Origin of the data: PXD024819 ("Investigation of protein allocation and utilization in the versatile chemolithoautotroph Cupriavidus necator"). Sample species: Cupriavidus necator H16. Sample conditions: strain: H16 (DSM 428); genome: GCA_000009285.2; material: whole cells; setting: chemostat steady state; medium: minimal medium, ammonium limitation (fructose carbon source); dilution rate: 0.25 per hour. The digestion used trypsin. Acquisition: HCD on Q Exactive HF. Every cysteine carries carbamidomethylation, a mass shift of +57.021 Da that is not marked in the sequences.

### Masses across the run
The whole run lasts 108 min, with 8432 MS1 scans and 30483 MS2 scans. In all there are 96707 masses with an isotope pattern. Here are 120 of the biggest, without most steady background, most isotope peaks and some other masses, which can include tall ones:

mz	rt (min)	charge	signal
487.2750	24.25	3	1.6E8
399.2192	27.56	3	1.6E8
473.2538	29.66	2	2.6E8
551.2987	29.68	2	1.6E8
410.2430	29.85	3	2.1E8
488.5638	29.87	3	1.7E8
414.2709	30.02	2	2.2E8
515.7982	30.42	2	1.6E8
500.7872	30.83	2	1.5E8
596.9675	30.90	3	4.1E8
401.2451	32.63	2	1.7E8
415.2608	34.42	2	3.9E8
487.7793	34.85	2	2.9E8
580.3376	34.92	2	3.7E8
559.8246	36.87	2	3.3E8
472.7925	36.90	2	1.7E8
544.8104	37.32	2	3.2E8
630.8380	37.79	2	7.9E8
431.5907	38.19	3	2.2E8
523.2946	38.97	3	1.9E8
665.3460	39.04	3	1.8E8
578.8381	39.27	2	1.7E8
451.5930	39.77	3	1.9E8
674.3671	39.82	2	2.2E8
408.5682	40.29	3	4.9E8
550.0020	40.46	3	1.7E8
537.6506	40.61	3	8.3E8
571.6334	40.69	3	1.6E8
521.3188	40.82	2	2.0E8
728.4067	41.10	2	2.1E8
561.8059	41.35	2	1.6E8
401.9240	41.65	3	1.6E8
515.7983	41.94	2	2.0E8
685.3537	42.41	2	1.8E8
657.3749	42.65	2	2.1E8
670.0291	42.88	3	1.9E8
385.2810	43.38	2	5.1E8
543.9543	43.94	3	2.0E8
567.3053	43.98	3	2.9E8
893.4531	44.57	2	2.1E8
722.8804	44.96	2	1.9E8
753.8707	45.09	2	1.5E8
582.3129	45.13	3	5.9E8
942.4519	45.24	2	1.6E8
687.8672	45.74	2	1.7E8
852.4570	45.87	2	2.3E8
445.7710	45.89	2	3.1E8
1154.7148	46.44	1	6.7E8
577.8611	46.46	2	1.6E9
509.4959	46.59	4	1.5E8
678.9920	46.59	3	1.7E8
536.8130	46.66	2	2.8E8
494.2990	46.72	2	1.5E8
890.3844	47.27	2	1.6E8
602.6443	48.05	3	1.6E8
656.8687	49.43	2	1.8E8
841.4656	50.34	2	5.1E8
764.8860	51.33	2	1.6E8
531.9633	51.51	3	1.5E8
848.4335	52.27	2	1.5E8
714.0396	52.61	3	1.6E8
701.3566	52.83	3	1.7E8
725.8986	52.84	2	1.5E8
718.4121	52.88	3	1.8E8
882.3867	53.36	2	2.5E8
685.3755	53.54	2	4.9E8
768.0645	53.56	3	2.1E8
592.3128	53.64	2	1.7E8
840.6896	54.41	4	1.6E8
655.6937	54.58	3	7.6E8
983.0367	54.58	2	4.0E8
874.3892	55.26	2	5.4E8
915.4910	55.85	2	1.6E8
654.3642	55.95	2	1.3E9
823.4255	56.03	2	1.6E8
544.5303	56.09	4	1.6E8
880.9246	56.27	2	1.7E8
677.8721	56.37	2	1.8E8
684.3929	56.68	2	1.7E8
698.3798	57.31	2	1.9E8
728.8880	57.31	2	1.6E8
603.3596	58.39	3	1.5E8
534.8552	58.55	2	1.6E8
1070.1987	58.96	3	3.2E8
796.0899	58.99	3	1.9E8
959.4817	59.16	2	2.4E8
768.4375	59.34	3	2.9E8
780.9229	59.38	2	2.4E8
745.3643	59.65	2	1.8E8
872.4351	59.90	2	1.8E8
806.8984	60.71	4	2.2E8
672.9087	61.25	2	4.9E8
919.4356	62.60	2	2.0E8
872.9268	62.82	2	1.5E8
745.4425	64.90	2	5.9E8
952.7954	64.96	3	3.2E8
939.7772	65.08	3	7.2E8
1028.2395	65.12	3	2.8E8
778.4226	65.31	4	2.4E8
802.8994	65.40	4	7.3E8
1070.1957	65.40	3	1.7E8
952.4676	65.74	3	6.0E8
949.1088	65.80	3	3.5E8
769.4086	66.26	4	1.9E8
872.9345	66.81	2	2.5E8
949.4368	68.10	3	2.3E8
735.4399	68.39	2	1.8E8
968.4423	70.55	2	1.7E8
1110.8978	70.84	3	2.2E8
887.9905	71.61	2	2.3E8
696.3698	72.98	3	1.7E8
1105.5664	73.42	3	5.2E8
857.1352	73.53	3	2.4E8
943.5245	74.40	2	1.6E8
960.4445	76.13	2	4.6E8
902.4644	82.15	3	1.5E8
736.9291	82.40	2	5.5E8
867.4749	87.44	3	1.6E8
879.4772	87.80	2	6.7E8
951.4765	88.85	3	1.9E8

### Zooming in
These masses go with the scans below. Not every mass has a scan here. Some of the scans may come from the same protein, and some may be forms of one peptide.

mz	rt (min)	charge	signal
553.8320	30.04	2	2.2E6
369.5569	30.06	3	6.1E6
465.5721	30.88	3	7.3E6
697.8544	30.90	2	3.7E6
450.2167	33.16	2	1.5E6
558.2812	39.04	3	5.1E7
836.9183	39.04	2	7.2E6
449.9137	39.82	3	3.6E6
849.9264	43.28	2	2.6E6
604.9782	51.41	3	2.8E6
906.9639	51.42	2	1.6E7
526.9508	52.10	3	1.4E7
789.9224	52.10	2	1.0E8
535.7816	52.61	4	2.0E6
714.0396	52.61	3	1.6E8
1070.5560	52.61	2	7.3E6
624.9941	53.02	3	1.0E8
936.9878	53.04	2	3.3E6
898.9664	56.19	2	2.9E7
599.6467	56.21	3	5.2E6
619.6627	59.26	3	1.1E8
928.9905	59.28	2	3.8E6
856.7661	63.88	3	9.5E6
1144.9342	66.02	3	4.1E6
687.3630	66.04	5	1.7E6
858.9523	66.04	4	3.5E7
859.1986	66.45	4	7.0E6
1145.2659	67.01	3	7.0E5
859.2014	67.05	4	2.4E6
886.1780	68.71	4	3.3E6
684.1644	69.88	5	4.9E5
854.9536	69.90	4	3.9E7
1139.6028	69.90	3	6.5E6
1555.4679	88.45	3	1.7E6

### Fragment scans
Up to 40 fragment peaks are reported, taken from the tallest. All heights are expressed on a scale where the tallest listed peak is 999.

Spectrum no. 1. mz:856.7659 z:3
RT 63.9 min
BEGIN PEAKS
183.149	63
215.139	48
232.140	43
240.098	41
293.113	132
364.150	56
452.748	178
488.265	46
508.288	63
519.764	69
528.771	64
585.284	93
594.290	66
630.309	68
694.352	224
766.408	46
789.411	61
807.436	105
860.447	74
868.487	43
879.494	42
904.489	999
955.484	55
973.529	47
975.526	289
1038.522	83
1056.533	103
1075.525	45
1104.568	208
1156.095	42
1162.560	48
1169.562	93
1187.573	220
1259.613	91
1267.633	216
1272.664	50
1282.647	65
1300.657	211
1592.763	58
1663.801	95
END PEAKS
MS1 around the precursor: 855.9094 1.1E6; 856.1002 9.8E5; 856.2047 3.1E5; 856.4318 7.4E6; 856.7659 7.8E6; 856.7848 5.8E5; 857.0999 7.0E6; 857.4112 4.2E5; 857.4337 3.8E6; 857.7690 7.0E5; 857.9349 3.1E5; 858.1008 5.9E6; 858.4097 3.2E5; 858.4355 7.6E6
Putative IDs:
1) EQEIDRIATMIYEAPLGEYIGR as its M+1 isotope, 99%
From: Cyclic nucleotide-binding domain-containing protein (hoxI, Q79IN9)
Labelled peaks: 232.140 = y(2), 508.288 = y(4), 694.352 = y(6), 807.436 = y(7), 904.489 = y(8), 452.748 = y(8)++, 975.526 = y(9), 488.265 = y(9)++, 1104.568 = y(10), 1267.633 = y(11), 955.484 = b(8), 1056.533 = b(9), 528.771 = b(9)++, 1187.573 = b(10), 594.290 = b(10)++, 1300.657 = b(11), 1592.763 = b(13), 1663.801 = b(14), 240.098 = b(2)-H2O, 1038.522 = b(9)-H2O, 519.764 = b(9)-H2O++, 1169.562 = b(10)-H2O, 585.284 = b(10)-H2O++, 1282.647 = b(11)-H2O, 1272.664 = a(11), 293.113 = internal-YE, 364.150 = internal-YEA

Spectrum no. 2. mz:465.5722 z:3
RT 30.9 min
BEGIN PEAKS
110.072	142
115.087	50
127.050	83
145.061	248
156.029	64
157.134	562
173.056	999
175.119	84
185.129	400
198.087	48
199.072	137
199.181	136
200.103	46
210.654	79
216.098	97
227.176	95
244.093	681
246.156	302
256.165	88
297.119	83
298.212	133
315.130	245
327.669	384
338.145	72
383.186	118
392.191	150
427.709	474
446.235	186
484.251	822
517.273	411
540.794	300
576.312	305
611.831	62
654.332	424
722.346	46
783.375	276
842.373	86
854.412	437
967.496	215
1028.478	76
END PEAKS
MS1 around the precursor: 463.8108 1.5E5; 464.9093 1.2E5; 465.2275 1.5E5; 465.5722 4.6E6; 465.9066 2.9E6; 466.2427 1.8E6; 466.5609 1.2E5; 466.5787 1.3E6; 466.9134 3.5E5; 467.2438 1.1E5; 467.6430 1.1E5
Putative IDs:
1) DGAAILAEHAAEAR, 99%
From: Cyclic nucleotide-binding domain-containing protein (hoxI, Q79IN9)
Labelled peaks: 175.119 = y(1), 246.156 = y(2), 446.235 = y(4), 517.273 = y(5), 654.332 = y(6), 327.669 = y(6)++, 783.375 = y(7), 392.191 = y(7)++, 854.412 = y(8), 427.709 = y(8)++, 967.496 = y(9), 484.251 = y(9)++, 540.794 = y(10)++, 576.312 = y(11)++, 611.831 = y(12)++, 173.056 = b(2), 244.093 = b(3), 315.130 = b(4), 383.186 = y(7)-H2O++, 297.119 = b(4)-H2O, 145.061 = a(2), 216.098 = a(3), 157.134 = internal-AI-CO, 185.129 = internal-AI, 199.181 = internal-IL-CO, 200.103 = internal-GAA, 227.176 = internal-IL, 256.165 = internal-AAI, 298.212 = internal-AIL, 338.145 = internal-AEH, 110.072 = imm. H

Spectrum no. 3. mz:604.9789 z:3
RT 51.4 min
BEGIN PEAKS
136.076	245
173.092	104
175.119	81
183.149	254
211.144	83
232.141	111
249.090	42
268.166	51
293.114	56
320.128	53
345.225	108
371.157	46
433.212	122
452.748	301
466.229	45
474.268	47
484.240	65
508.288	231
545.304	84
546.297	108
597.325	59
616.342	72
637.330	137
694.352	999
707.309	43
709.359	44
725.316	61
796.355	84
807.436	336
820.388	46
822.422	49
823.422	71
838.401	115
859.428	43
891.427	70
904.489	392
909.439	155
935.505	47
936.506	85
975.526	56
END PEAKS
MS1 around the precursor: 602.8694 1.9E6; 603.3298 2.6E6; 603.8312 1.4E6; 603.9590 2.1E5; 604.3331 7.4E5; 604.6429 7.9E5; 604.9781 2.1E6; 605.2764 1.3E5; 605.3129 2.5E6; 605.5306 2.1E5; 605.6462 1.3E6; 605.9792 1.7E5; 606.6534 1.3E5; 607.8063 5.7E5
Putative IDs:
1) IATM[+15.9949]IYEAPLGEYIGR, 99%
From: Cyclic nucleotide-binding domain-containing protein (hoxI, Q79IN9)
Labelled peaks: 175.119 = y(1), 232.141 = y(2), 345.225 = y(3), 508.288 = y(4), 637.330 = y(5), 694.352 = y(6), 807.436 = y(7), 904.489 = y(8), 452.748 = y(8)++, 975.526 = y(9), 433.212 = b(4), 546.297 = b(5), 709.359 = b(6), 838.401 = b(7), 909.439 = b(8), 268.166 = b(3)-H2O, 820.388 = b(7)-H2O, 891.427 = b(8)-H2O, 173.092 = internal-AT, 183.149 = internal-PL-CO, 211.144 = internal-PL, 249.090 = internal-TM[+15.9949], 293.114 = internal-YE, 320.128 = internal-ATM[+15.9949], 136.076 = imm. Y

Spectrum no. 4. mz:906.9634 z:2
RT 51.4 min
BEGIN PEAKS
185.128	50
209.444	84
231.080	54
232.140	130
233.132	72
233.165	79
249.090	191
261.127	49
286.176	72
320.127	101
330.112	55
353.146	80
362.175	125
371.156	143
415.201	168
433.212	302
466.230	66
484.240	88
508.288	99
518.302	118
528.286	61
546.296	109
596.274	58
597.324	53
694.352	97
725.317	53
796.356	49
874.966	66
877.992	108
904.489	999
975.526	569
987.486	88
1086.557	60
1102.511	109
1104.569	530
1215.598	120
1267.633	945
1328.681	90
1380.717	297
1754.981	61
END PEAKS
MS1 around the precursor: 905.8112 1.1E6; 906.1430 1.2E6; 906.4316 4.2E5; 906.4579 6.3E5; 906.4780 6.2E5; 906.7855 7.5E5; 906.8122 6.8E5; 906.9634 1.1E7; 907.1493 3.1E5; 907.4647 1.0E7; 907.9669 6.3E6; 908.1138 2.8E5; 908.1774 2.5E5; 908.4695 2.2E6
The same neutral mass as scan 3, at another charge and at about the same time. Shared peaks include that scan's b(4), b(5), y(2), y(4), y(6), y(8) and y(9).
Putative IDs:
1) IATM[+15.9949]IYEAPLGEYIGR, 99%
From: Cyclic nucleotide-binding domain-containing protein (hoxI, Q79IN9)
Labelled peaks: 232.140 = y(2), 508.288 = y(4), 694.352 = y(6), 904.489 = y(8), 975.526 = y(9), 1104.569 = y(10), 1267.633 = y(11), 1380.717 = y(12), 185.128 = b(2), 286.176 = b(3), 433.212 = b(4), 546.296 = b(5), 1086.557 = y(10)-H2O, 415.201 = b(4)-H2O, 528.286 = b(5)-H2O, 518.302 = a(5), 874.966 = p-CH4SO++, 231.080 = internal-TM[+15.9949]-H2O, 233.132 = internal-M[+15.9949]I-CO, 249.090 = internal-TM[+15.9949], 261.127 = internal-M[+15.9949]I, 320.127 = internal-ATM[+15.9949], 362.175 = internal-TM[+15.9949]I

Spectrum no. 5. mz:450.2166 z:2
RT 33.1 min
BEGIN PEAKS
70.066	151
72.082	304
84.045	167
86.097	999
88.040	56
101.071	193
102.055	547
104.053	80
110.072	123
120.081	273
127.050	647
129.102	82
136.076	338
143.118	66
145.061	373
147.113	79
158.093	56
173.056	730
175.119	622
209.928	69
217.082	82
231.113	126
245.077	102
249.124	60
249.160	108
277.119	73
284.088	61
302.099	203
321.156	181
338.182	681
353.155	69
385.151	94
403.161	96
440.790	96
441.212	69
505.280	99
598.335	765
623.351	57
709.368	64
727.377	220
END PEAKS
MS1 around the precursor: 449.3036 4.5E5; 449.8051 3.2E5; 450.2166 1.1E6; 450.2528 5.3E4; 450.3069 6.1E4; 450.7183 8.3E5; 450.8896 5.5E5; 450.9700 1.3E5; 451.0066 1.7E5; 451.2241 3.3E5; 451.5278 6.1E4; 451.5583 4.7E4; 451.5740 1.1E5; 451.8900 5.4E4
Putative IDs:
1) GDEFLYR, 90%
From: Cyclic nucleotide-binding domain-containing protein (hoxI, Q79IN9)
Labelled peaks: 175.119 = y(1), 338.182 = y(2), 598.335 = y(4), 727.377 = y(5), 173.056 = b(2), 302.099 = b(3), 158.093 = y(1)-NH3, 321.156 = y(2)-NH3, 709.368 = y(5)-H2O, 284.088 = b(3)-H2O, 145.061 = a(2), 441.212 = p-H2O++, 217.082 = internal-DE-CO, 245.077 = internal-DE, 249.124 = internal-EF-CO, 277.119 = internal-EF, 84.045 = imm. E-H2O, 86.097 = imm. L/I, 88.040 = imm. D, 102.055 = imm. E, 120.081 = imm. F, 136.076 = imm. Y

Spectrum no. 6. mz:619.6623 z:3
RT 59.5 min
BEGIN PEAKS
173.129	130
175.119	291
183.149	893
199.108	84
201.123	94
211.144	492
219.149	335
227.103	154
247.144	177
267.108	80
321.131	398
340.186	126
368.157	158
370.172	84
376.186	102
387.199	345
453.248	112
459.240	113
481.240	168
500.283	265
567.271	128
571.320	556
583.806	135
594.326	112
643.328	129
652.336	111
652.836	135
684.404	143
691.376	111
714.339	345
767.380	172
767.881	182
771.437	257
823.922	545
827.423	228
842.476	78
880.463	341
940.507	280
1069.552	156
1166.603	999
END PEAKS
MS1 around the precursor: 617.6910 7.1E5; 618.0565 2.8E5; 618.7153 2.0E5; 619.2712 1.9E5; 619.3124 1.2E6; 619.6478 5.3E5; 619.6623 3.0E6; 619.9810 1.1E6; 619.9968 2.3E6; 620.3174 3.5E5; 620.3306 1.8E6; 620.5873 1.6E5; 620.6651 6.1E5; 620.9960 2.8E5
Putative IDs:
1) PLITEHPELIFNFMR, 99%
From: Cyclic nucleotide-binding domain-containing protein (hoxI, Q79IN9)
Labelled peaks: 175.119 = y(1), 567.271 = y(4), 714.339 = y(5), 827.423 = y(6), 940.507 = y(7), 1069.552 = y(8), 1166.603 = y(9), 583.806 = y(9)++, 652.336 = y(10)++, 767.380 = y(12)++, 823.922 = y(13)++, 880.463 = y(14)++, 211.144 = b(2), 691.376 = b(6), 459.240 = b(8)++, 643.328 = y(10)-H2O++, 183.149 = a(2), 199.108 = internal-PE-CO, 227.103 = internal-PE, 267.108 = internal-EH, 340.186 = internal-PEL, 368.157 = internal-TEH, 481.240 = internal-ITEH, 652.836 = y(10)++ isotope, 767.881 = y(12)++ isotope

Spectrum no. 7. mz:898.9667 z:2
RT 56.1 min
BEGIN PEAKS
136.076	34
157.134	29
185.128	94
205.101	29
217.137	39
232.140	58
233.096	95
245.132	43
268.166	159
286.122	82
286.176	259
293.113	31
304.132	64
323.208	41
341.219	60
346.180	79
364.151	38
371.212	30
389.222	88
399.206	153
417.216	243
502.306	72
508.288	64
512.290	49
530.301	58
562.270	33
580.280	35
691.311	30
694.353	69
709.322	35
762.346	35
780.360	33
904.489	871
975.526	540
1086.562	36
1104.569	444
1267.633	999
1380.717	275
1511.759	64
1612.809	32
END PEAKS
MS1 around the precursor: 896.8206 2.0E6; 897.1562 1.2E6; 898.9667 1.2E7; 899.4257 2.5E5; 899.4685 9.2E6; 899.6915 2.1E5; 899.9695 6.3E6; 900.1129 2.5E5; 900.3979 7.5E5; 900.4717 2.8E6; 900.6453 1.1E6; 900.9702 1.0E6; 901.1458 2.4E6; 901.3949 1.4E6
Compared with scan 4, the neutral mass is about 15.99 Da lighter. The peaks in common include that scan's y(2), y(4), y(6), y(8), y(9), y(10), y(11) and y(12). Moved by the same mass: that scan's b(4) to 417.216, b(5) to 530.301.
Putative IDs:
1) IATMIYEAPLGEYIGR, 99%
From: Cyclic nucleotide-binding domain-containing protein (hoxI, Q79IN9)
Labelled peaks: 232.140 = y(2), 508.288 = y(4), 694.353 = y(6), 904.489 = y(8), 975.526 = y(9), 1104.569 = y(10), 1267.633 = y(11), 1380.717 = y(12), 1511.759 = y(13), 1612.809 = y(14), 185.128 = b(2), 286.176 = b(3), 417.216 = b(4), 530.301 = b(5), 1086.562 = y(10)-H2O, 268.166 = b(3)-H2O, 399.206 = b(4)-H2O, 512.290 = b(5)-H2O, 157.134 = a(2), 389.222 = a(4), 502.306 = a(5), 205.101 = internal-TM-CO, 217.137 = internal-MI-CO, 233.096 = internal-TM, 245.132 = internal-MI, 286.122 = internal-ATM-H2O, 293.113 = internal-YE, 304.132 = internal-ATM, 346.180 = internal-TMI, 364.151 = internal-YEA, 136.076 = imm. Y

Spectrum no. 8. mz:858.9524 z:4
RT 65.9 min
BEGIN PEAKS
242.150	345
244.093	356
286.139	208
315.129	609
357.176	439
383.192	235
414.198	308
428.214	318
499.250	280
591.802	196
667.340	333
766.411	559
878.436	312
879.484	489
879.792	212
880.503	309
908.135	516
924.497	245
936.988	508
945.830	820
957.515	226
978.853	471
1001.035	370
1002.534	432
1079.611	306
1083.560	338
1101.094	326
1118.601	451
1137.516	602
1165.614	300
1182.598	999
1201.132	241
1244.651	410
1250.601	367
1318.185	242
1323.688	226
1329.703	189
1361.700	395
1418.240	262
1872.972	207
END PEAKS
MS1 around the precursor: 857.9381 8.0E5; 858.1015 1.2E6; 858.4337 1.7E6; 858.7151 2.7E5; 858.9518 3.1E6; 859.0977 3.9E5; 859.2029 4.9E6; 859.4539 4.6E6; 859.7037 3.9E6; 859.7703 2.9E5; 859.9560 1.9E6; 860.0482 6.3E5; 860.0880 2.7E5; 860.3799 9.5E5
Putative IDs:
1) ALGDAAVLSFSAESIKPLITEHPELIFNFM[+15.9949]R, 99%
From: Cyclic nucleotide-binding domain-containing protein (hoxI, Q79IN9)
Labelled peaks: 1182.598 = y(9), 591.802 = y(9)++, 1872.972 = y(15), 936.988 = y(15)++, 1001.035 = y(16)++, 1101.094 = y(18)++, 1165.614 = y(19)++, 1201.132 = y(20)++, 1244.651 = y(21)++, 1318.185 = y(22)++, 1361.700 = y(23)++, 908.135 = y(23)+++, 1418.240 = y(24)++, 945.830 = y(24)+++, 978.853 = y(25)+++, 1002.534 = y(26)+++, 1083.560 = y(29)+++, 242.150 = b(3), 357.176 = b(4), 428.214 = b(5), 499.250 = b(6), 1118.601 = y(9)-CH4SO, 1329.703 = y(23)-CH4SO++, 244.093 = internal-GDA, 286.139 = internal-LGD, 315.129 = internal-GDAA

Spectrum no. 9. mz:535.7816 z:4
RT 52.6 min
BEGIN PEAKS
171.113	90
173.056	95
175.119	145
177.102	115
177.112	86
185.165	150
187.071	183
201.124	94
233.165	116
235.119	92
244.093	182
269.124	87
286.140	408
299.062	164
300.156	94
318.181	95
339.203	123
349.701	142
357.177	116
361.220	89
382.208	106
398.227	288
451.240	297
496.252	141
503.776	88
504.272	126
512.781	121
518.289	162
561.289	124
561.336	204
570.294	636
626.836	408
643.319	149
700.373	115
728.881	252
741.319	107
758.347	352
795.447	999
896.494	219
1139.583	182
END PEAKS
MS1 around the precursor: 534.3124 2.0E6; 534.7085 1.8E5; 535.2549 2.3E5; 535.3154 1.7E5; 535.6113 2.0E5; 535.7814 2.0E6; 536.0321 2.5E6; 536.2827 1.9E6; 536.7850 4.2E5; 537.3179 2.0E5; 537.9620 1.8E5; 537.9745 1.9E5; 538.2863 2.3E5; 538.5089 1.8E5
Putative IDs:
1) GDLVGELGFIDQTPHSLSVR, 99%
From: Cyclic nucleotide-binding domain-containing protein (hoxI, Q79IN9)
Labelled peaks: 175.119 = y(1), 361.220 = y(3), 561.336 = y(5), 349.701 = y(6)++, 795.447 = y(7), 398.227 = y(7)++, 896.494 = y(8), 512.781 = y(9)++, 1139.583 = y(10), 570.294 = y(10)++, 626.836 = y(11)++, 700.373 = y(12)++, 728.881 = y(13)++, 173.056 = b(2), 286.140 = b(3), 503.776 = y(9)-H2O++, 504.272 = y(9)-NH3++, 561.289 = y(10)-H2O++, 171.113 = internal-LG, 187.071 = internal-GE, 201.124 = internal-SL, 235.119 = internal-PH, 244.093 = internal-DQ, 300.156 = internal-GEL, 318.181 = internal-LGF, 357.177 = internal-IDQ

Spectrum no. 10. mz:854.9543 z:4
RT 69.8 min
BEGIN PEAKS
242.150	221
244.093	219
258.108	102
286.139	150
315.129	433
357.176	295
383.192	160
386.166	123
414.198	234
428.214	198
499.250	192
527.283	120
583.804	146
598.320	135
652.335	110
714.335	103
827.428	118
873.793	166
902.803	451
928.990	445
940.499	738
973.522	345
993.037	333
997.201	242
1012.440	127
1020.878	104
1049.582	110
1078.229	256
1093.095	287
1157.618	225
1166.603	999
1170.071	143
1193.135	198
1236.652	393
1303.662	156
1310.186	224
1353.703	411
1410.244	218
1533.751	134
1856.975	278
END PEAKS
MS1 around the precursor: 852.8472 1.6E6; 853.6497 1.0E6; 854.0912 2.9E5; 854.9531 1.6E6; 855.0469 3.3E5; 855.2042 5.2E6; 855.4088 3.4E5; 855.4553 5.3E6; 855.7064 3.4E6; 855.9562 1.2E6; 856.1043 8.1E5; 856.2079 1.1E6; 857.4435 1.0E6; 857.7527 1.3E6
Against scan 8, the neutral mass is about 15.99 Da lighter. Recurring here: that scan's b(3), b(4), b(5) and b(6). Shifted by that mass, divided by the ion's charge: that scan's y(9) to 1166.603, y(9)++ to 583.804, y(15) to 1856.975, y(15)++ to 928.990, y(18)++ to 1093.095.
Putative IDs:
1) ALGDAAVLSFSAESIKPLITEHPELIFNFMR, 99%
From: Cyclic nucleotide-binding domain-containing protein (hoxI, Q79IN9)
Labelled peaks: 714.335 = y(5), 827.428 = y(6), 940.499 = y(7), 1166.603 = y(9), 583.804 = y(9)++, 1303.662 = y(10), 652.335 = y(10)++, 1533.751 = y(12), 1856.975 = y(15), 928.990 = y(15)++, 1049.582 = y(17)++, 1093.095 = y(18)++, 1157.618 = y(19)++, 1193.135 = y(20)++, 1236.652 = y(21)++, 1310.186 = y(22)++, 873.793 = y(22)+++, 1353.703 = y(23)++, 902.803 = y(23)+++, 1410.244 = y(24)++, 973.522 = y(25)+++, 997.201 = y(26)+++, 1020.878 = y(27)+++, 1078.229 = y(29)+++, 242.150 = b(3), 357.176 = b(4), 428.214 = b(5), 499.250 = b(6), 598.320 = b(7), 244.093 = internal-GDA, 258.108 = internal-DAA, 286.139 = internal-LGD, 315.129 = internal-GDAA

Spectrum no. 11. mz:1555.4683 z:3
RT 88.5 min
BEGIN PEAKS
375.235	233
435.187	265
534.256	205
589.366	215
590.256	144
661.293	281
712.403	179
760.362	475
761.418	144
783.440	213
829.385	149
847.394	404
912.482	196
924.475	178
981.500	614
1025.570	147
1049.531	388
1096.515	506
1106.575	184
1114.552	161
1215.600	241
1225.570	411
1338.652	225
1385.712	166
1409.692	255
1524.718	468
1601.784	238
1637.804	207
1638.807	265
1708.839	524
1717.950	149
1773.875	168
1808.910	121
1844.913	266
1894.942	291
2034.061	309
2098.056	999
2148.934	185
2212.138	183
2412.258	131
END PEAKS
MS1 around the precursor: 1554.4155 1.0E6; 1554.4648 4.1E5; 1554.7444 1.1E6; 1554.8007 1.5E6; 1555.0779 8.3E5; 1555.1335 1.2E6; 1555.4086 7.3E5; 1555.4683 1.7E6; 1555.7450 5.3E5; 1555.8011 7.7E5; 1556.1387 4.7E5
Putative IDs: not identified

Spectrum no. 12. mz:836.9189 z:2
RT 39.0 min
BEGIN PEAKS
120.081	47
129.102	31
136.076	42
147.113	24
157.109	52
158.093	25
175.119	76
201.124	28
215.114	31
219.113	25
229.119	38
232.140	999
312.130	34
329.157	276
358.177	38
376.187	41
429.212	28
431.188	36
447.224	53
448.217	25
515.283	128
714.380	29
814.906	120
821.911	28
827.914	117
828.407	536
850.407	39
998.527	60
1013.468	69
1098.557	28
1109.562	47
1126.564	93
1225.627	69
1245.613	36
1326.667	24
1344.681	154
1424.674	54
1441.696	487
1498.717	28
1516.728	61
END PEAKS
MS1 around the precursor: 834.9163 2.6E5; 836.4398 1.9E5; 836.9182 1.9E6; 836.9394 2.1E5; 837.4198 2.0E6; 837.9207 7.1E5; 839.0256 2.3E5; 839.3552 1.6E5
Putative IDs:
1) RGDVTSSFYIVTDGR, 99%
From: Cyclic nucleotide-binding domain-containing protein (hoxI, Q79IN9)
Labelled peaks: 175.119 = y(1), 232.140 = y(2), 448.217 = y(4), 1245.613 = y(11), 1344.681 = y(12), 1516.728 = y(14), 329.157 = b(3), 850.407 = b(8), 1013.468 = b(9), 1225.627 = b(11), 1326.667 = b(12), 1441.696 = b(13), 1498.717 = b(14), 157.109 = y(1)-H2O, 158.093 = y(1)-NH3, 215.114 = y(2)-NH3, 431.188 = y(4)-NH3, 312.130 = b(3)-NH3, 1424.674 = b(13)-NH3, 827.914 = p-H2O++, 828.407 = p-NH3++, 201.124 = internal-VT, 120.081 = imm. F, 136.076 = imm. Y
Further peaks fit a co-eluting peptide: EVFAVQGNLAQPAAEK (2+), giving 147.113 = y(1), 229.119 = b(2), 376.187 = b(3), 447.224 = b(4), 515.283 = y(5), 714.380 = y(7), 998.527 = y(10)

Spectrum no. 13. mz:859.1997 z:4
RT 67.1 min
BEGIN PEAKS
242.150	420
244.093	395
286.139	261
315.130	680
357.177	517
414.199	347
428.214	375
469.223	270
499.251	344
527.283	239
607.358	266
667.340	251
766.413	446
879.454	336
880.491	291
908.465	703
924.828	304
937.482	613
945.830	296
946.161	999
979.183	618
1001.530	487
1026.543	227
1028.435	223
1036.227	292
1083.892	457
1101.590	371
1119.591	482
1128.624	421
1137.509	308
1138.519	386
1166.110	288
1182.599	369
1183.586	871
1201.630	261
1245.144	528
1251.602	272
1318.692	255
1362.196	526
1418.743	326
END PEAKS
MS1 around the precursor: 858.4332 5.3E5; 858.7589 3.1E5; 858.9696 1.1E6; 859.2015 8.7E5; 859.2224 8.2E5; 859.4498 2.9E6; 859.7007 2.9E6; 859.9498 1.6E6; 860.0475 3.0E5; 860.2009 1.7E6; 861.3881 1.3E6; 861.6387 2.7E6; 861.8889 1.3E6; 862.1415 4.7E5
Relative to scan 8, this peptide measures about 0.99 Da heavier. The peaks in common include that scan's b(3), b(4), b(5) and b(6). Moved by the same mass, divided by the ion's charge: scan 8's y(9) to 1183.586, y(15)++ to 937.482, y(16)++ to 1001.530, y(18)++ to 1101.590, y(19)++ to 1166.110.
Putative IDs:
1) ALGDAAVLSFSAESIKPLITEHPELIFN[+0.9840]FM[+15.9949]R, 85%
2) something unlisted, 15%
From: Cyclic nucleotide-binding domain-containing protein (hoxI, Q79IN9)
Labelled peaks: 469.223 = y(3), 1183.586 = y(9), 937.482 = y(15)++, 1001.530 = y(16)++, 1101.590 = y(18)++, 1166.110 = y(19)++, 1201.630 = y(20)++, 1245.144 = y(21)++, 879.454 = y(22)+++, 1362.196 = y(23)++, 908.465 = y(23)+++, 1418.743 = y(24)++, 946.161 = y(24)+++, 979.183 = y(25)+++, 1026.543 = y(27)+++, 1083.892 = y(29)+++, 242.150 = b(3), 357.177 = b(4), 428.214 = b(5), 499.251 = b(6), 1119.591 = y(9)-CH4SO, 244.093 = internal-GDA, 286.139 = internal-LGD, 315.130 = internal-GDAA

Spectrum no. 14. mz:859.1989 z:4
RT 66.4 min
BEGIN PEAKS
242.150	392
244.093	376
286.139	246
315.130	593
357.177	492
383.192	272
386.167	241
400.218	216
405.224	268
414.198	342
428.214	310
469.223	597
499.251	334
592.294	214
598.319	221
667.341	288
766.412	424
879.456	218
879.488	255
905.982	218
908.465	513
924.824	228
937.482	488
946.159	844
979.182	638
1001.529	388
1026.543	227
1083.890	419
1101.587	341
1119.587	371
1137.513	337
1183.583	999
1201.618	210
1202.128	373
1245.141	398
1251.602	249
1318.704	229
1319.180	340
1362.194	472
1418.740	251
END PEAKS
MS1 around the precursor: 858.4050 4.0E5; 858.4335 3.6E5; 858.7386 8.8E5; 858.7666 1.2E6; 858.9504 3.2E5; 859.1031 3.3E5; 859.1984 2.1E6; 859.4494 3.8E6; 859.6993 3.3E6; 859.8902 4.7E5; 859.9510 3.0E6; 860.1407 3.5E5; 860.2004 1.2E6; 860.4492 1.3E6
Same precursor as scan 13. Recurring here: that scan's y(22)+++, y(23)++, y(23)+++, y(24)++, y(24)+++, y(25)+++, y(27)+++ and y(29)+++.
Putative IDs:
1) ALGDAAVLSFSAESIKPLITEHPELIFN[+0.9840]FM[+15.9949]R, 95%
From: Cyclic nucleotide-binding domain-containing protein (hoxI, Q79IN9)
Labelled peaks: 469.223 = y(3), 1183.583 = y(9), 592.294 = y(9)++, 937.482 = y(15)++, 1001.529 = y(16)++, 1101.587 = y(18)++, 1201.618 = y(20)++, 1245.141 = y(21)++, 879.456 = y(22)+++, 1362.194 = y(23)++, 908.465 = y(23)+++, 1418.740 = y(24)++, 946.159 = y(24)+++, 979.182 = y(25)+++, 1026.543 = y(27)+++, 1083.890 = y(29)+++, 242.150 = b(3), 357.177 = b(4), 428.214 = b(5), 499.251 = b(6), 598.319 = b(7), 405.224 = y(3)-CH4SO, 1119.587 = y(9)-CH4SO, 400.218 = a(5), 244.093 = internal-GDA, 286.139 = internal-LGD, 315.130 = internal-GDAA, 1202.128 = y(20)++ isotope

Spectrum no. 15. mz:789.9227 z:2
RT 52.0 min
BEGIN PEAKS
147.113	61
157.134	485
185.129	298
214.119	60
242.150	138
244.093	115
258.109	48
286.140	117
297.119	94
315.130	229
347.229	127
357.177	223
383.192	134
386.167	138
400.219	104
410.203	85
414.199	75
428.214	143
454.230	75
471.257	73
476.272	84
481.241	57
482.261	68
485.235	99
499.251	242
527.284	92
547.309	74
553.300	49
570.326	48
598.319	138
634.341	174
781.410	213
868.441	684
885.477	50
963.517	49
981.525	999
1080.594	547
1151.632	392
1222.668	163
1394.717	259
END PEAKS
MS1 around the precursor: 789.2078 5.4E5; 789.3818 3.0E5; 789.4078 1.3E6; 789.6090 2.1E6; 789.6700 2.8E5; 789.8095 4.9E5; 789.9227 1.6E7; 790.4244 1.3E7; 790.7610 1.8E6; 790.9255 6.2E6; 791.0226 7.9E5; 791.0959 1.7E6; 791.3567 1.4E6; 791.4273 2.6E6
Against scan 10, this peptide measures about 1837.96 Da lighter. Shared peaks include that scan's b(3), b(4), b(5), b(6) and b(7).
Putative IDs:
1) ALGDAAVLSFSAESIK, 99%
From: Cyclic nucleotide-binding domain-containing protein (hoxI, Q79IN9)
Labelled peaks: 147.113 = y(1), 347.229 = y(3), 476.272 = y(4), 547.309 = y(5), 634.341 = y(6), 781.410 = y(7), 868.441 = y(8), 981.525 = y(9), 1080.594 = y(10), 1151.632 = y(11), 1222.668 = y(12), 1394.717 = y(14), 185.129 = b(2), 242.150 = b(3), 357.177 = b(4), 428.214 = b(5), 499.251 = b(6), 598.319 = b(7), 963.517 = y(9)-H2O, 482.261 = y(9)-H2O++, 410.203 = b(5)-H2O, 481.241 = b(6)-H2O, 157.134 = a(2), 400.219 = a(5), 471.257 = a(6), 570.326 = a(7), 244.093 = internal-GDA, 258.109 = internal-DAA, 286.140 = internal-LGD, 315.130 = internal-GDAA

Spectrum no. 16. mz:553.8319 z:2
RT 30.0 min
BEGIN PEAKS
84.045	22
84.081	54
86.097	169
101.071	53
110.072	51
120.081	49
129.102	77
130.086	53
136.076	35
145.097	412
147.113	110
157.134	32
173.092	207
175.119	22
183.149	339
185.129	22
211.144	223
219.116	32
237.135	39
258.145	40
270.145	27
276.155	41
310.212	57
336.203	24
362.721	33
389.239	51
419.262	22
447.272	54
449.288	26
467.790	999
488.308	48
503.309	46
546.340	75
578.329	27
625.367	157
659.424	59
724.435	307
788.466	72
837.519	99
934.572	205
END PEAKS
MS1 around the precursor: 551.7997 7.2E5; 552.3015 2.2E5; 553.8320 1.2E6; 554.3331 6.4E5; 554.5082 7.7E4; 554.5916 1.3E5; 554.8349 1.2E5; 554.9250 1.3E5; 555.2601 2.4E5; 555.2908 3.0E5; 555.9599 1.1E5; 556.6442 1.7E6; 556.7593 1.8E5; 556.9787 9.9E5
Putative IDs:
1) TAPIVHVLEK, 99%
From: Cyclic nucleotide-binding domain-containing protein (hoxI, Q79IN9)
Labelled peaks: 147.113 = y(1), 276.155 = y(2), 389.239 = y(3), 488.308 = y(4), 625.367 = y(5), 724.435 = y(6), 362.721 = y(6)++, 837.519 = y(7), 419.262 = y(7)++, 934.572 = y(8), 467.790 = y(8)++, 503.309 = y(9)++, 173.092 = b(2), 270.145 = b(3), 129.102 = y(1)-H2O, 130.086 = y(1)-NH3, 258.145 = y(2)-H2O, 145.097 = a(2), 183.149 = internal-PI-CO, 211.144 = internal-PI, 237.135 = internal-VH, 310.212 = internal-PIV, 336.203 = internal-VHV, 447.272 = internal-PIVH, 449.288 = internal-IVHV, 546.340 = internal-PIVHV, 659.424 = internal-PIVHVL, 84.045 = imm. E-H2O, 84.081 = imm. K-NH3, 86.097 = imm. L/I, 110.072 = imm. H

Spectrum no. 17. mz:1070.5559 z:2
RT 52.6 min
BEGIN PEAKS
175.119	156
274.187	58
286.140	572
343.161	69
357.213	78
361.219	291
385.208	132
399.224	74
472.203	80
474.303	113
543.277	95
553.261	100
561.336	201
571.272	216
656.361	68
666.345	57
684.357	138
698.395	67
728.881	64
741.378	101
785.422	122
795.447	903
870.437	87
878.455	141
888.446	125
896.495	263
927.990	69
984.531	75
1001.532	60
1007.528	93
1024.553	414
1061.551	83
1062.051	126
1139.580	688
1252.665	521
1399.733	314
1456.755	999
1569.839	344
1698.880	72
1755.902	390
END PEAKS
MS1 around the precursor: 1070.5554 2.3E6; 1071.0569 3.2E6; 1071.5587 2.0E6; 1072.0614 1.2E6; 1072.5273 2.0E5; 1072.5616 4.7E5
Same neutral mass as scan 9, in a different charge state and at about the same time. Shared peaks include that scan's b(3), y(1), y(3), y(5), y(7), y(8), y(10) and y(13)++.
Putative IDs:
1) GDLVGELGFIDQTPHSLSVR, 99%
From: Cyclic nucleotide-binding domain-containing protein (hoxI, Q79IN9)
Labelled peaks: 175.119 = y(1), 274.187 = y(2), 361.219 = y(3), 474.303 = y(4), 561.336 = y(5), 698.395 = y(6), 795.447 = y(7), 896.495 = y(8), 1024.553 = y(9), 1139.580 = y(10), 1252.665 = y(11), 1399.733 = y(12), 1456.755 = y(13), 728.881 = y(13)++, 1569.839 = y(14), 785.422 = y(14)++, 1698.880 = y(15), 1755.902 = y(16), 878.455 = y(16)++, 927.990 = y(17)++, 984.531 = y(18)++, 286.140 = b(3), 385.208 = b(4), 571.272 = b(6), 684.357 = b(7), 741.378 = b(8), 888.446 = b(9), 1001.532 = b(10), 1007.528 = y(9)-NH3, 553.261 = b(6)-H2O, 666.345 = b(7)-H2O, 870.437 = b(9)-H2O, 357.213 = a(4), 543.277 = a(6), 656.361 = a(7), 1061.551 = p-H2O++, 1062.051 = p-NH3++, 399.224 = internal-LVGE

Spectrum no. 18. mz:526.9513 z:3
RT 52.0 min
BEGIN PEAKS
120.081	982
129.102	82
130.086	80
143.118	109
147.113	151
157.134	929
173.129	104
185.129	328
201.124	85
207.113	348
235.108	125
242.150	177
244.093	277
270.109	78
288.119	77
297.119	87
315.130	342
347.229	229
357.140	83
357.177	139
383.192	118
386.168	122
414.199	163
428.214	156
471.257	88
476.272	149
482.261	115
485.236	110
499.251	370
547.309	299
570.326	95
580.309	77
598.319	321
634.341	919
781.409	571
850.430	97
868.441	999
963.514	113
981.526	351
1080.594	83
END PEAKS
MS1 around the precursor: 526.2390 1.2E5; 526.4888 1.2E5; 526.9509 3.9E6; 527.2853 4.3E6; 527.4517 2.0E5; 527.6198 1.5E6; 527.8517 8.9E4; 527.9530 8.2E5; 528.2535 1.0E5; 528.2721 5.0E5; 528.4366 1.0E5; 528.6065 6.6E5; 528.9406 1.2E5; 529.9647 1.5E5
Same neutral mass as scan 15, in a different charge state and at about the same time. Recurring here: that scan's y(3), y(4), y(5), y(6), y(7), y(8), y(9) and y(10).
Putative IDs:
1) ALGDAAVLSFSAESIK, 99%
From: Cyclic nucleotide-binding domain-containing protein (hoxI, Q79IN9)
Labelled peaks: 147.113 = y(1), 347.229 = y(3), 476.272 = y(4), 547.309 = y(5), 634.341 = y(6), 781.409 = y(7), 868.441 = y(8), 981.526 = y(9), 1080.594 = y(10), 185.129 = b(2), 242.150 = b(3), 357.177 = b(4), 428.214 = b(5), 499.251 = b(6), 598.319 = b(7), 129.102 = y(1)-H2O, 130.086 = y(1)-NH3, 850.430 = y(8)-H2O, 963.514 = y(9)-H2O, 482.261 = y(9)-H2O++, 580.309 = b(7)-H2O, 157.134 = a(2), 471.257 = a(6), 570.326 = a(7), 173.129 = internal-LS-CO, 201.124 = internal-LS, 207.113 = internal-SF-CO, 235.108 = internal-SF, 244.093 = internal-GDA, 270.109 = internal-SAE-H2O, 288.119 = internal-SAE, 315.130 = internal-GDAA, 120.081 = imm. F

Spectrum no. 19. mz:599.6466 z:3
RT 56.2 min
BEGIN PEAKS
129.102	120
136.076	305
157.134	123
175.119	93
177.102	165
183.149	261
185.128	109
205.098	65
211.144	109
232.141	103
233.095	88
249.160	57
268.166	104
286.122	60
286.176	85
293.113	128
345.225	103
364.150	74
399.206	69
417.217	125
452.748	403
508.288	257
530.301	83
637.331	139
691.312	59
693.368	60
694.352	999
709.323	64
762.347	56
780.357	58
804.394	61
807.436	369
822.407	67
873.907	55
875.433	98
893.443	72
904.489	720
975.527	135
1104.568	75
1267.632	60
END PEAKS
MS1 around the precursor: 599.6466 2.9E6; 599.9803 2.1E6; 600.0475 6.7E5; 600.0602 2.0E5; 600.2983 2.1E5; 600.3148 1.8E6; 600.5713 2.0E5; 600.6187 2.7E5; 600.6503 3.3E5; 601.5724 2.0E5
The same neutral mass as scan 7, at another charge and at about the same time. Recurring here: that scan's b(5), y(2), y(4), y(6), y(8), y(9), y(10) and y(11).
Putative IDs:
1) IATMIYEAPLGEYIGR, 99%
From: Cyclic nucleotide-binding domain-containing protein (hoxI, Q79IN9)
Labelled peaks: 175.119 = y(1), 232.141 = y(2), 345.225 = y(3), 508.288 = y(4), 637.331 = y(5), 694.352 = y(6), 807.436 = y(7), 904.489 = y(8), 452.748 = y(8)++, 975.527 = y(9), 1104.568 = y(10), 1267.632 = y(11), 185.128 = b(2), 286.176 = b(3), 417.217 = b(4), 530.301 = b(5), 693.368 = b(6), 822.407 = b(7), 893.443 = b(8), 268.166 = b(3)-H2O, 399.206 = b(4)-H2O, 804.394 = b(7)-H2O, 875.433 = b(8)-H2O, 157.134 = a(2), 183.149 = internal-PL-CO, 205.098 = internal-TM-CO, 211.144 = internal-PL, 233.095 = internal-TM, 293.113 = internal-YE, 364.150 = internal-YEA, 136.076 = imm. Y

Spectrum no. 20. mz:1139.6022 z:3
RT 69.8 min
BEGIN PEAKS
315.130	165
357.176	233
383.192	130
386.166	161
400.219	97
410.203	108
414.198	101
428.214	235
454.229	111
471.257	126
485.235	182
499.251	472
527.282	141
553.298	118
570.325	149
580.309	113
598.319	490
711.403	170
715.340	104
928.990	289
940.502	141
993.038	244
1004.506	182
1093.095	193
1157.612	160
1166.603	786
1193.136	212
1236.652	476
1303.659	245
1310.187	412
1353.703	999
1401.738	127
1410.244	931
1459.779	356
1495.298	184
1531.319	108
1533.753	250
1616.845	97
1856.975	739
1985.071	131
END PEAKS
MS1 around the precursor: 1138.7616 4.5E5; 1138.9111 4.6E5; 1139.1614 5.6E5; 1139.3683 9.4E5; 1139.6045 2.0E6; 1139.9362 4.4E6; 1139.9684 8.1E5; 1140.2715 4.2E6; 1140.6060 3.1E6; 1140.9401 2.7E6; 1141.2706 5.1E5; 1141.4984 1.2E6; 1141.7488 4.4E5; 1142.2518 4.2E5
The same neutral mass as scan 10, at another charge and at about the same time. Recurring here: that scan's y(15)++, y(18)++, y(19)++, y(20)++, y(21)++, y(22)++, y(23)++ and y(24)++.
Putative IDs:
1) ALGDAAVLSFSAESIKPLITEHPELIFNFMR, 99%
From: Cyclic nucleotide-binding domain-containing protein (hoxI, Q79IN9)
Labelled peaks: 940.502 = y(7), 1166.603 = y(9), 1303.659 = y(10), 1533.753 = y(12), 1856.975 = y(15), 928.990 = y(15)++, 1093.095 = y(18)++, 1157.612 = y(19)++, 1193.136 = y(20)++, 1236.652 = y(21)++, 1310.187 = y(22)++, 1353.703 = y(23)++, 1410.244 = y(24)++, 1459.779 = y(25)++, 1495.298 = y(26)++, 1616.845 = y(29)++, 357.176 = b(4), 428.214 = b(5), 499.251 = b(6), 598.319 = b(7), 711.403 = b(8), 1401.738 = y(24)-NH3++, 410.203 = b(5)-H2O, 580.309 = b(7)-H2O, 400.219 = a(5), 471.257 = a(6), 570.325 = a(7), 315.130 = internal-GDAA

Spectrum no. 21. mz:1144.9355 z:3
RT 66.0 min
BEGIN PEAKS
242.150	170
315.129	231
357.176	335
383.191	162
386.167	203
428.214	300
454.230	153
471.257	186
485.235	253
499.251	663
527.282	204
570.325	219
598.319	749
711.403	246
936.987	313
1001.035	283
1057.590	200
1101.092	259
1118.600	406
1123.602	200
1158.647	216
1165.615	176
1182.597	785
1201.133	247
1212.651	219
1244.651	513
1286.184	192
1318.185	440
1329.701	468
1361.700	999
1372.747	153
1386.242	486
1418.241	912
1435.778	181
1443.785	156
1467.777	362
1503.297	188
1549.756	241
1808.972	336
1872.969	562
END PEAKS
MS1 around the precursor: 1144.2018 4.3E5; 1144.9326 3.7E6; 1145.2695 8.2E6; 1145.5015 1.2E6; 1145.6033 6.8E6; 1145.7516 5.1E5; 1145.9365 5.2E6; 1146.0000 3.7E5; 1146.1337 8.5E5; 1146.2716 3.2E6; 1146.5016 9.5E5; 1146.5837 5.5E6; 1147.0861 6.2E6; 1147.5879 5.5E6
Same neutral mass as scan 8, in a different charge state and at about the same time. Recurring here: scan 8's y(16)++, y(18)++, y(19)++, y(20)++, y(21)++, y(22)++, y(23)++ and y(24)++.
Putative IDs:
1) ALGDAAVLSFSAESIKPLITEHPELIFNFM[+15.9949]R, 99%
From: Cyclic nucleotide-binding domain-containing protein (hoxI, Q79IN9)
Labelled peaks: 1182.597 = y(9), 1549.756 = y(12), 1872.969 = y(15), 936.987 = y(15)++, 1001.035 = y(16)++, 1101.092 = y(18)++, 1165.615 = y(19)++, 1201.133 = y(20)++, 1244.651 = y(21)++, 1318.185 = y(22)++, 1361.700 = y(23)++, 1418.241 = y(24)++, 1467.777 = y(25)++, 1503.297 = y(26)++, 242.150 = b(3), 357.176 = b(4), 428.214 = b(5), 499.251 = b(6), 598.319 = b(7), 711.403 = b(8), 1118.600 = y(9)-CH4SO, 1808.972 = y(15)-CH4SO, 1212.651 = y(21)-CH4SO++, 1286.184 = y(22)-CH4SO++, 1329.701 = y(23)-CH4SO++, 1386.242 = y(24)-CH4SO++, 1435.778 = y(25)-CH4SO++, 471.257 = a(6), 570.325 = a(7), 1123.602 = p-CH4SO+++, 315.129 = internal-GDAA

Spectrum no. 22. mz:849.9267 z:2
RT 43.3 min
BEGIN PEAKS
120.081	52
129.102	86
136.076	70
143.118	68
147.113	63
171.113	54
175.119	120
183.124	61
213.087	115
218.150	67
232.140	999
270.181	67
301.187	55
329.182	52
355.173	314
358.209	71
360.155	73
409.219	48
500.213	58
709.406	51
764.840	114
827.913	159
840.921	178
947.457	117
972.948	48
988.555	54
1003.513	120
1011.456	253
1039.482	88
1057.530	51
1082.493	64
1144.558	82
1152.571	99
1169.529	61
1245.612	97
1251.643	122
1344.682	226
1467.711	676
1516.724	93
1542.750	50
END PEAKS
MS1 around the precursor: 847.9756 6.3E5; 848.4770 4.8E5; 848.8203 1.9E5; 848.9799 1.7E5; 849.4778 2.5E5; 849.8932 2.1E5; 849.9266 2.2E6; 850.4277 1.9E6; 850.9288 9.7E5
Compared with scan 12, this peptide measures about 26.02 Da heavier. Shared peaks include scan 12's y(1), y(2), y(11), y(12) and y(14). Moved by the same mass: that scan's b(3) to 355.173, b(9) to 1039.482, b(11) to 1251.643, b(13) to 1467.711.
Putative IDs:
1) [+26.0157]-RGDVTSSFYIVTDGR, 80%
2) something unlisted, 20%
From: Cyclic nucleotide-binding domain-containing protein (hoxI, Q79IN9), if the peptide is right
Labelled peaks: 175.119 = y(1), 232.140 = y(2), 1057.530 = y(9), 1144.558 = y(10), 1245.612 = y(11), 1344.682 = y(12), 1516.724 = y(14), 183.124 = b(1), 355.173 = b(3), 1039.482 = b(9), 1152.571 = b(10), 1251.643 = b(11), 1467.711 = b(13), 840.921 = p-H2O++, 120.081 = imm. F, 136.076 = imm. Y

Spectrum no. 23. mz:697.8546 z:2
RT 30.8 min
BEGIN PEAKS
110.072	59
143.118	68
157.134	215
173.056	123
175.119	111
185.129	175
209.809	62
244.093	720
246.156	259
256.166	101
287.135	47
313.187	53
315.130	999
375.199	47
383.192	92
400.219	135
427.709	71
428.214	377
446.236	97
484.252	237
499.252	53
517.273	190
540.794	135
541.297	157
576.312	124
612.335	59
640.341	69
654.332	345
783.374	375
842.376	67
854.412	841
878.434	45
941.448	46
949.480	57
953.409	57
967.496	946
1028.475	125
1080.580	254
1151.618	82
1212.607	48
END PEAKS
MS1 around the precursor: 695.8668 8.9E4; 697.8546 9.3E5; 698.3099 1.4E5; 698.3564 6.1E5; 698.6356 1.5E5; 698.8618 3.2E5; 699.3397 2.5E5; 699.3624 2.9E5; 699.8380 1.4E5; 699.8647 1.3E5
Same neutral mass as scan 2, at another charge and at about the same time. Recurring here: that scan's y(6), y(7), y(8), y(8)++, y(9), y(9)++, y(10)++ and y(11)++.
Putative IDs:
1) DGAAILAEHAAEAR, 99%
From: Cyclic nucleotide-binding domain-containing protein (hoxI, Q79IN9)
Labelled peaks: 175.119 = y(1), 246.156 = y(2), 375.199 = y(3), 446.236 = y(4), 517.273 = y(5), 654.332 = y(6), 783.374 = y(7), 854.412 = y(8), 427.709 = y(8)++, 967.496 = y(9), 484.252 = y(9)++, 1080.580 = y(10), 540.794 = y(10)++, 1151.618 = y(11), 576.312 = y(11)++, 640.341 = y(13)++, 173.056 = b(2), 244.093 = b(3), 315.130 = b(4), 428.214 = b(5), 541.297 = b(6), 612.335 = b(7), 878.434 = b(9), 949.480 = b(10), 287.135 = a(4), 400.219 = a(5), 157.134 = internal-AI-CO, 185.129 = internal-AI, 256.166 = internal-AAI, 313.187 = internal-GAAI, 110.072 = imm. H

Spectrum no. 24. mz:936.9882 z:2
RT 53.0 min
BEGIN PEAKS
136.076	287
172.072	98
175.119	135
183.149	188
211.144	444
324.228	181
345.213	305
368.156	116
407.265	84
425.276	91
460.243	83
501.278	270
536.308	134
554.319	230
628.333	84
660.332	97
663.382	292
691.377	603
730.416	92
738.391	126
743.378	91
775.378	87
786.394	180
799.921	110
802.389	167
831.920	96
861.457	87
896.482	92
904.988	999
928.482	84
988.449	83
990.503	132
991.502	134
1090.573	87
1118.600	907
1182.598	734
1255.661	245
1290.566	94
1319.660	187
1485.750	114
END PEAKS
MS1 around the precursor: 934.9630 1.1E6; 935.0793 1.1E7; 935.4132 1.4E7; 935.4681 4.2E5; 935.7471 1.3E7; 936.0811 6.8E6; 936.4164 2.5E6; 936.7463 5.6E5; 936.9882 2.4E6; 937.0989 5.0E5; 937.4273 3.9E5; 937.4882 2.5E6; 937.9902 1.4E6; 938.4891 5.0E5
Against scan 6, this peptide measures about 16.00 Da heavier. The peaks in common include that scan's b(2), b(6) and y(1). Moved by the same mass, divided by the ion's charge: scan 6's y(9) to 1182.598, y(10)++ to 660.332, y(12)++ to 775.378, y(13)++ to 831.920.
Putative IDs:
1) PLITEHPELIFNFM[+15.9949]R, 90%
From: Cyclic nucleotide-binding domain-containing protein (hoxI, Q79IN9)
Labelled peaks: 175.119 = y(1), 1182.598 = y(9), 1319.660 = y(10), 660.332 = y(10)++, 775.378 = y(12)++, 831.920 = y(13)++, 211.144 = b(2), 324.228 = b(3), 425.276 = b(4), 554.319 = b(5), 691.377 = b(6), 1118.600 = y(9)-CH4SO, 1255.661 = y(10)-CH4SO, 628.333 = y(10)-CH4SO++, 1485.750 = y(12)-CH4SO, 743.378 = y(12)-CH4SO++, 799.921 = y(13)-CH4SO++, 407.265 = b(4)-H2O, 536.308 = b(5)-H2O, 183.149 = a(2), 663.382 = a(6), 904.988 = p-CH4SO++, 928.482 = p-NH3++, 368.156 = internal-TEH

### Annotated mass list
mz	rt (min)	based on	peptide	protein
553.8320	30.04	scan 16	TAPIVHVLEK	hoxI
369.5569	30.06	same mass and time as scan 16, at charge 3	TAPIVHVLEK	hoxI
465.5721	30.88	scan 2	DGAAILAEHAAEAR	hoxI
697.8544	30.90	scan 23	DGAAILAEHAAEAR	hoxI
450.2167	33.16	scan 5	GDEFLYR	hoxI
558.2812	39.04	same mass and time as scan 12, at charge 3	RGDVTSSFYIVTDGR	hoxI
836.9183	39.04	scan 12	RGDVTSSFYIVTDGR	hoxI
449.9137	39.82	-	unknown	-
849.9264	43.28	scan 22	[+26.0157]-RGDVTSSFYIVTDGR (uncertain)	hoxI, if the peptide is right
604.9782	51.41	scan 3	IATM[+15.9949]IYEAPLGEYIGR	hoxI
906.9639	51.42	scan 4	IATM[+15.9949]IYEAPLGEYIGR	hoxI
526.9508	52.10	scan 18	ALGDAAVLSFSAESIK	hoxI
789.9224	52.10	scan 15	ALGDAAVLSFSAESIK	hoxI
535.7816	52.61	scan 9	GDLVGELGFIDQTPHSLSVR	hoxI
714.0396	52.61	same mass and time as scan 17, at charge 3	GDLVGELGFIDQTPHSLSVR	hoxI
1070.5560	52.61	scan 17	GDLVGELGFIDQTPHSLSVR	hoxI
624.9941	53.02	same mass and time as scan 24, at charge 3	PLITEHPELIFNFM[+15.9949]R	hoxI
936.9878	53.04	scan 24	PLITEHPELIFNFM[+15.9949]R	hoxI
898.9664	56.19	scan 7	IATMIYEAPLGEYIGR	hoxI
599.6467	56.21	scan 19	IATMIYEAPLGEYIGR	hoxI
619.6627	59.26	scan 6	PLITEHPELIFNFMR	hoxI
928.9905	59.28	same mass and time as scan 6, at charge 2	PLITEHPELIFNFMR	hoxI
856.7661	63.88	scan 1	EQEIDRIATMIYEAPLGEYIGR as its M+1 isotope	hoxI
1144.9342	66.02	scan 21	ALGDAAVLSFSAESIKPLITEHPELIFNFM[+15.9949]R	hoxI
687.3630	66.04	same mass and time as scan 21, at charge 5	ALGDAAVLSFSAESIKPLITEHPELIFNFM[+15.9949]R	hoxI
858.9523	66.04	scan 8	ALGDAAVLSFSAESIKPLITEHPELIFNFM[+15.9949]R	hoxI
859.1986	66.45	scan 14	ALGDAAVLSFSAESIKPLITEHPELIFN[+0.9840]FM[+15.9949]R	hoxI
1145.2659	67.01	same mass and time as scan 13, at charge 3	ALGDAAVLSFSAESIKPLITEHPELIFN[+0.9840]FM[+15.9949]R	hoxI
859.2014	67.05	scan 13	ALGDAAVLSFSAESIKPLITEHPELIFN[+0.9840]FM[+15.9949]R	hoxI
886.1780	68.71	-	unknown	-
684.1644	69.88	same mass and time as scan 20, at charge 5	ALGDAAVLSFSAESIKPLITEHPELIFNFMR	hoxI
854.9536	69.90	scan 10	ALGDAAVLSFSAESIKPLITEHPELIFNFMR	hoxI
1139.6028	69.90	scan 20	ALGDAAVLSFSAESIKPLITEHPELIFNFMR	hoxI
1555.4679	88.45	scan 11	unknown	-

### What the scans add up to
- Scans 1, 2, 3, 4, 5, 6, 7, 8, 9, 10, 12, 13, 14, 15, 16, 17, 18, 19, 20, 21, 23 and 24: 10 peptides of Cyclic nucleotide-binding domain-containing protein (hoxI, Q79IN9). These scans cover residues 3-38, 42-63 and 75-135 of its 167 residues. Scan 22 may belong here too.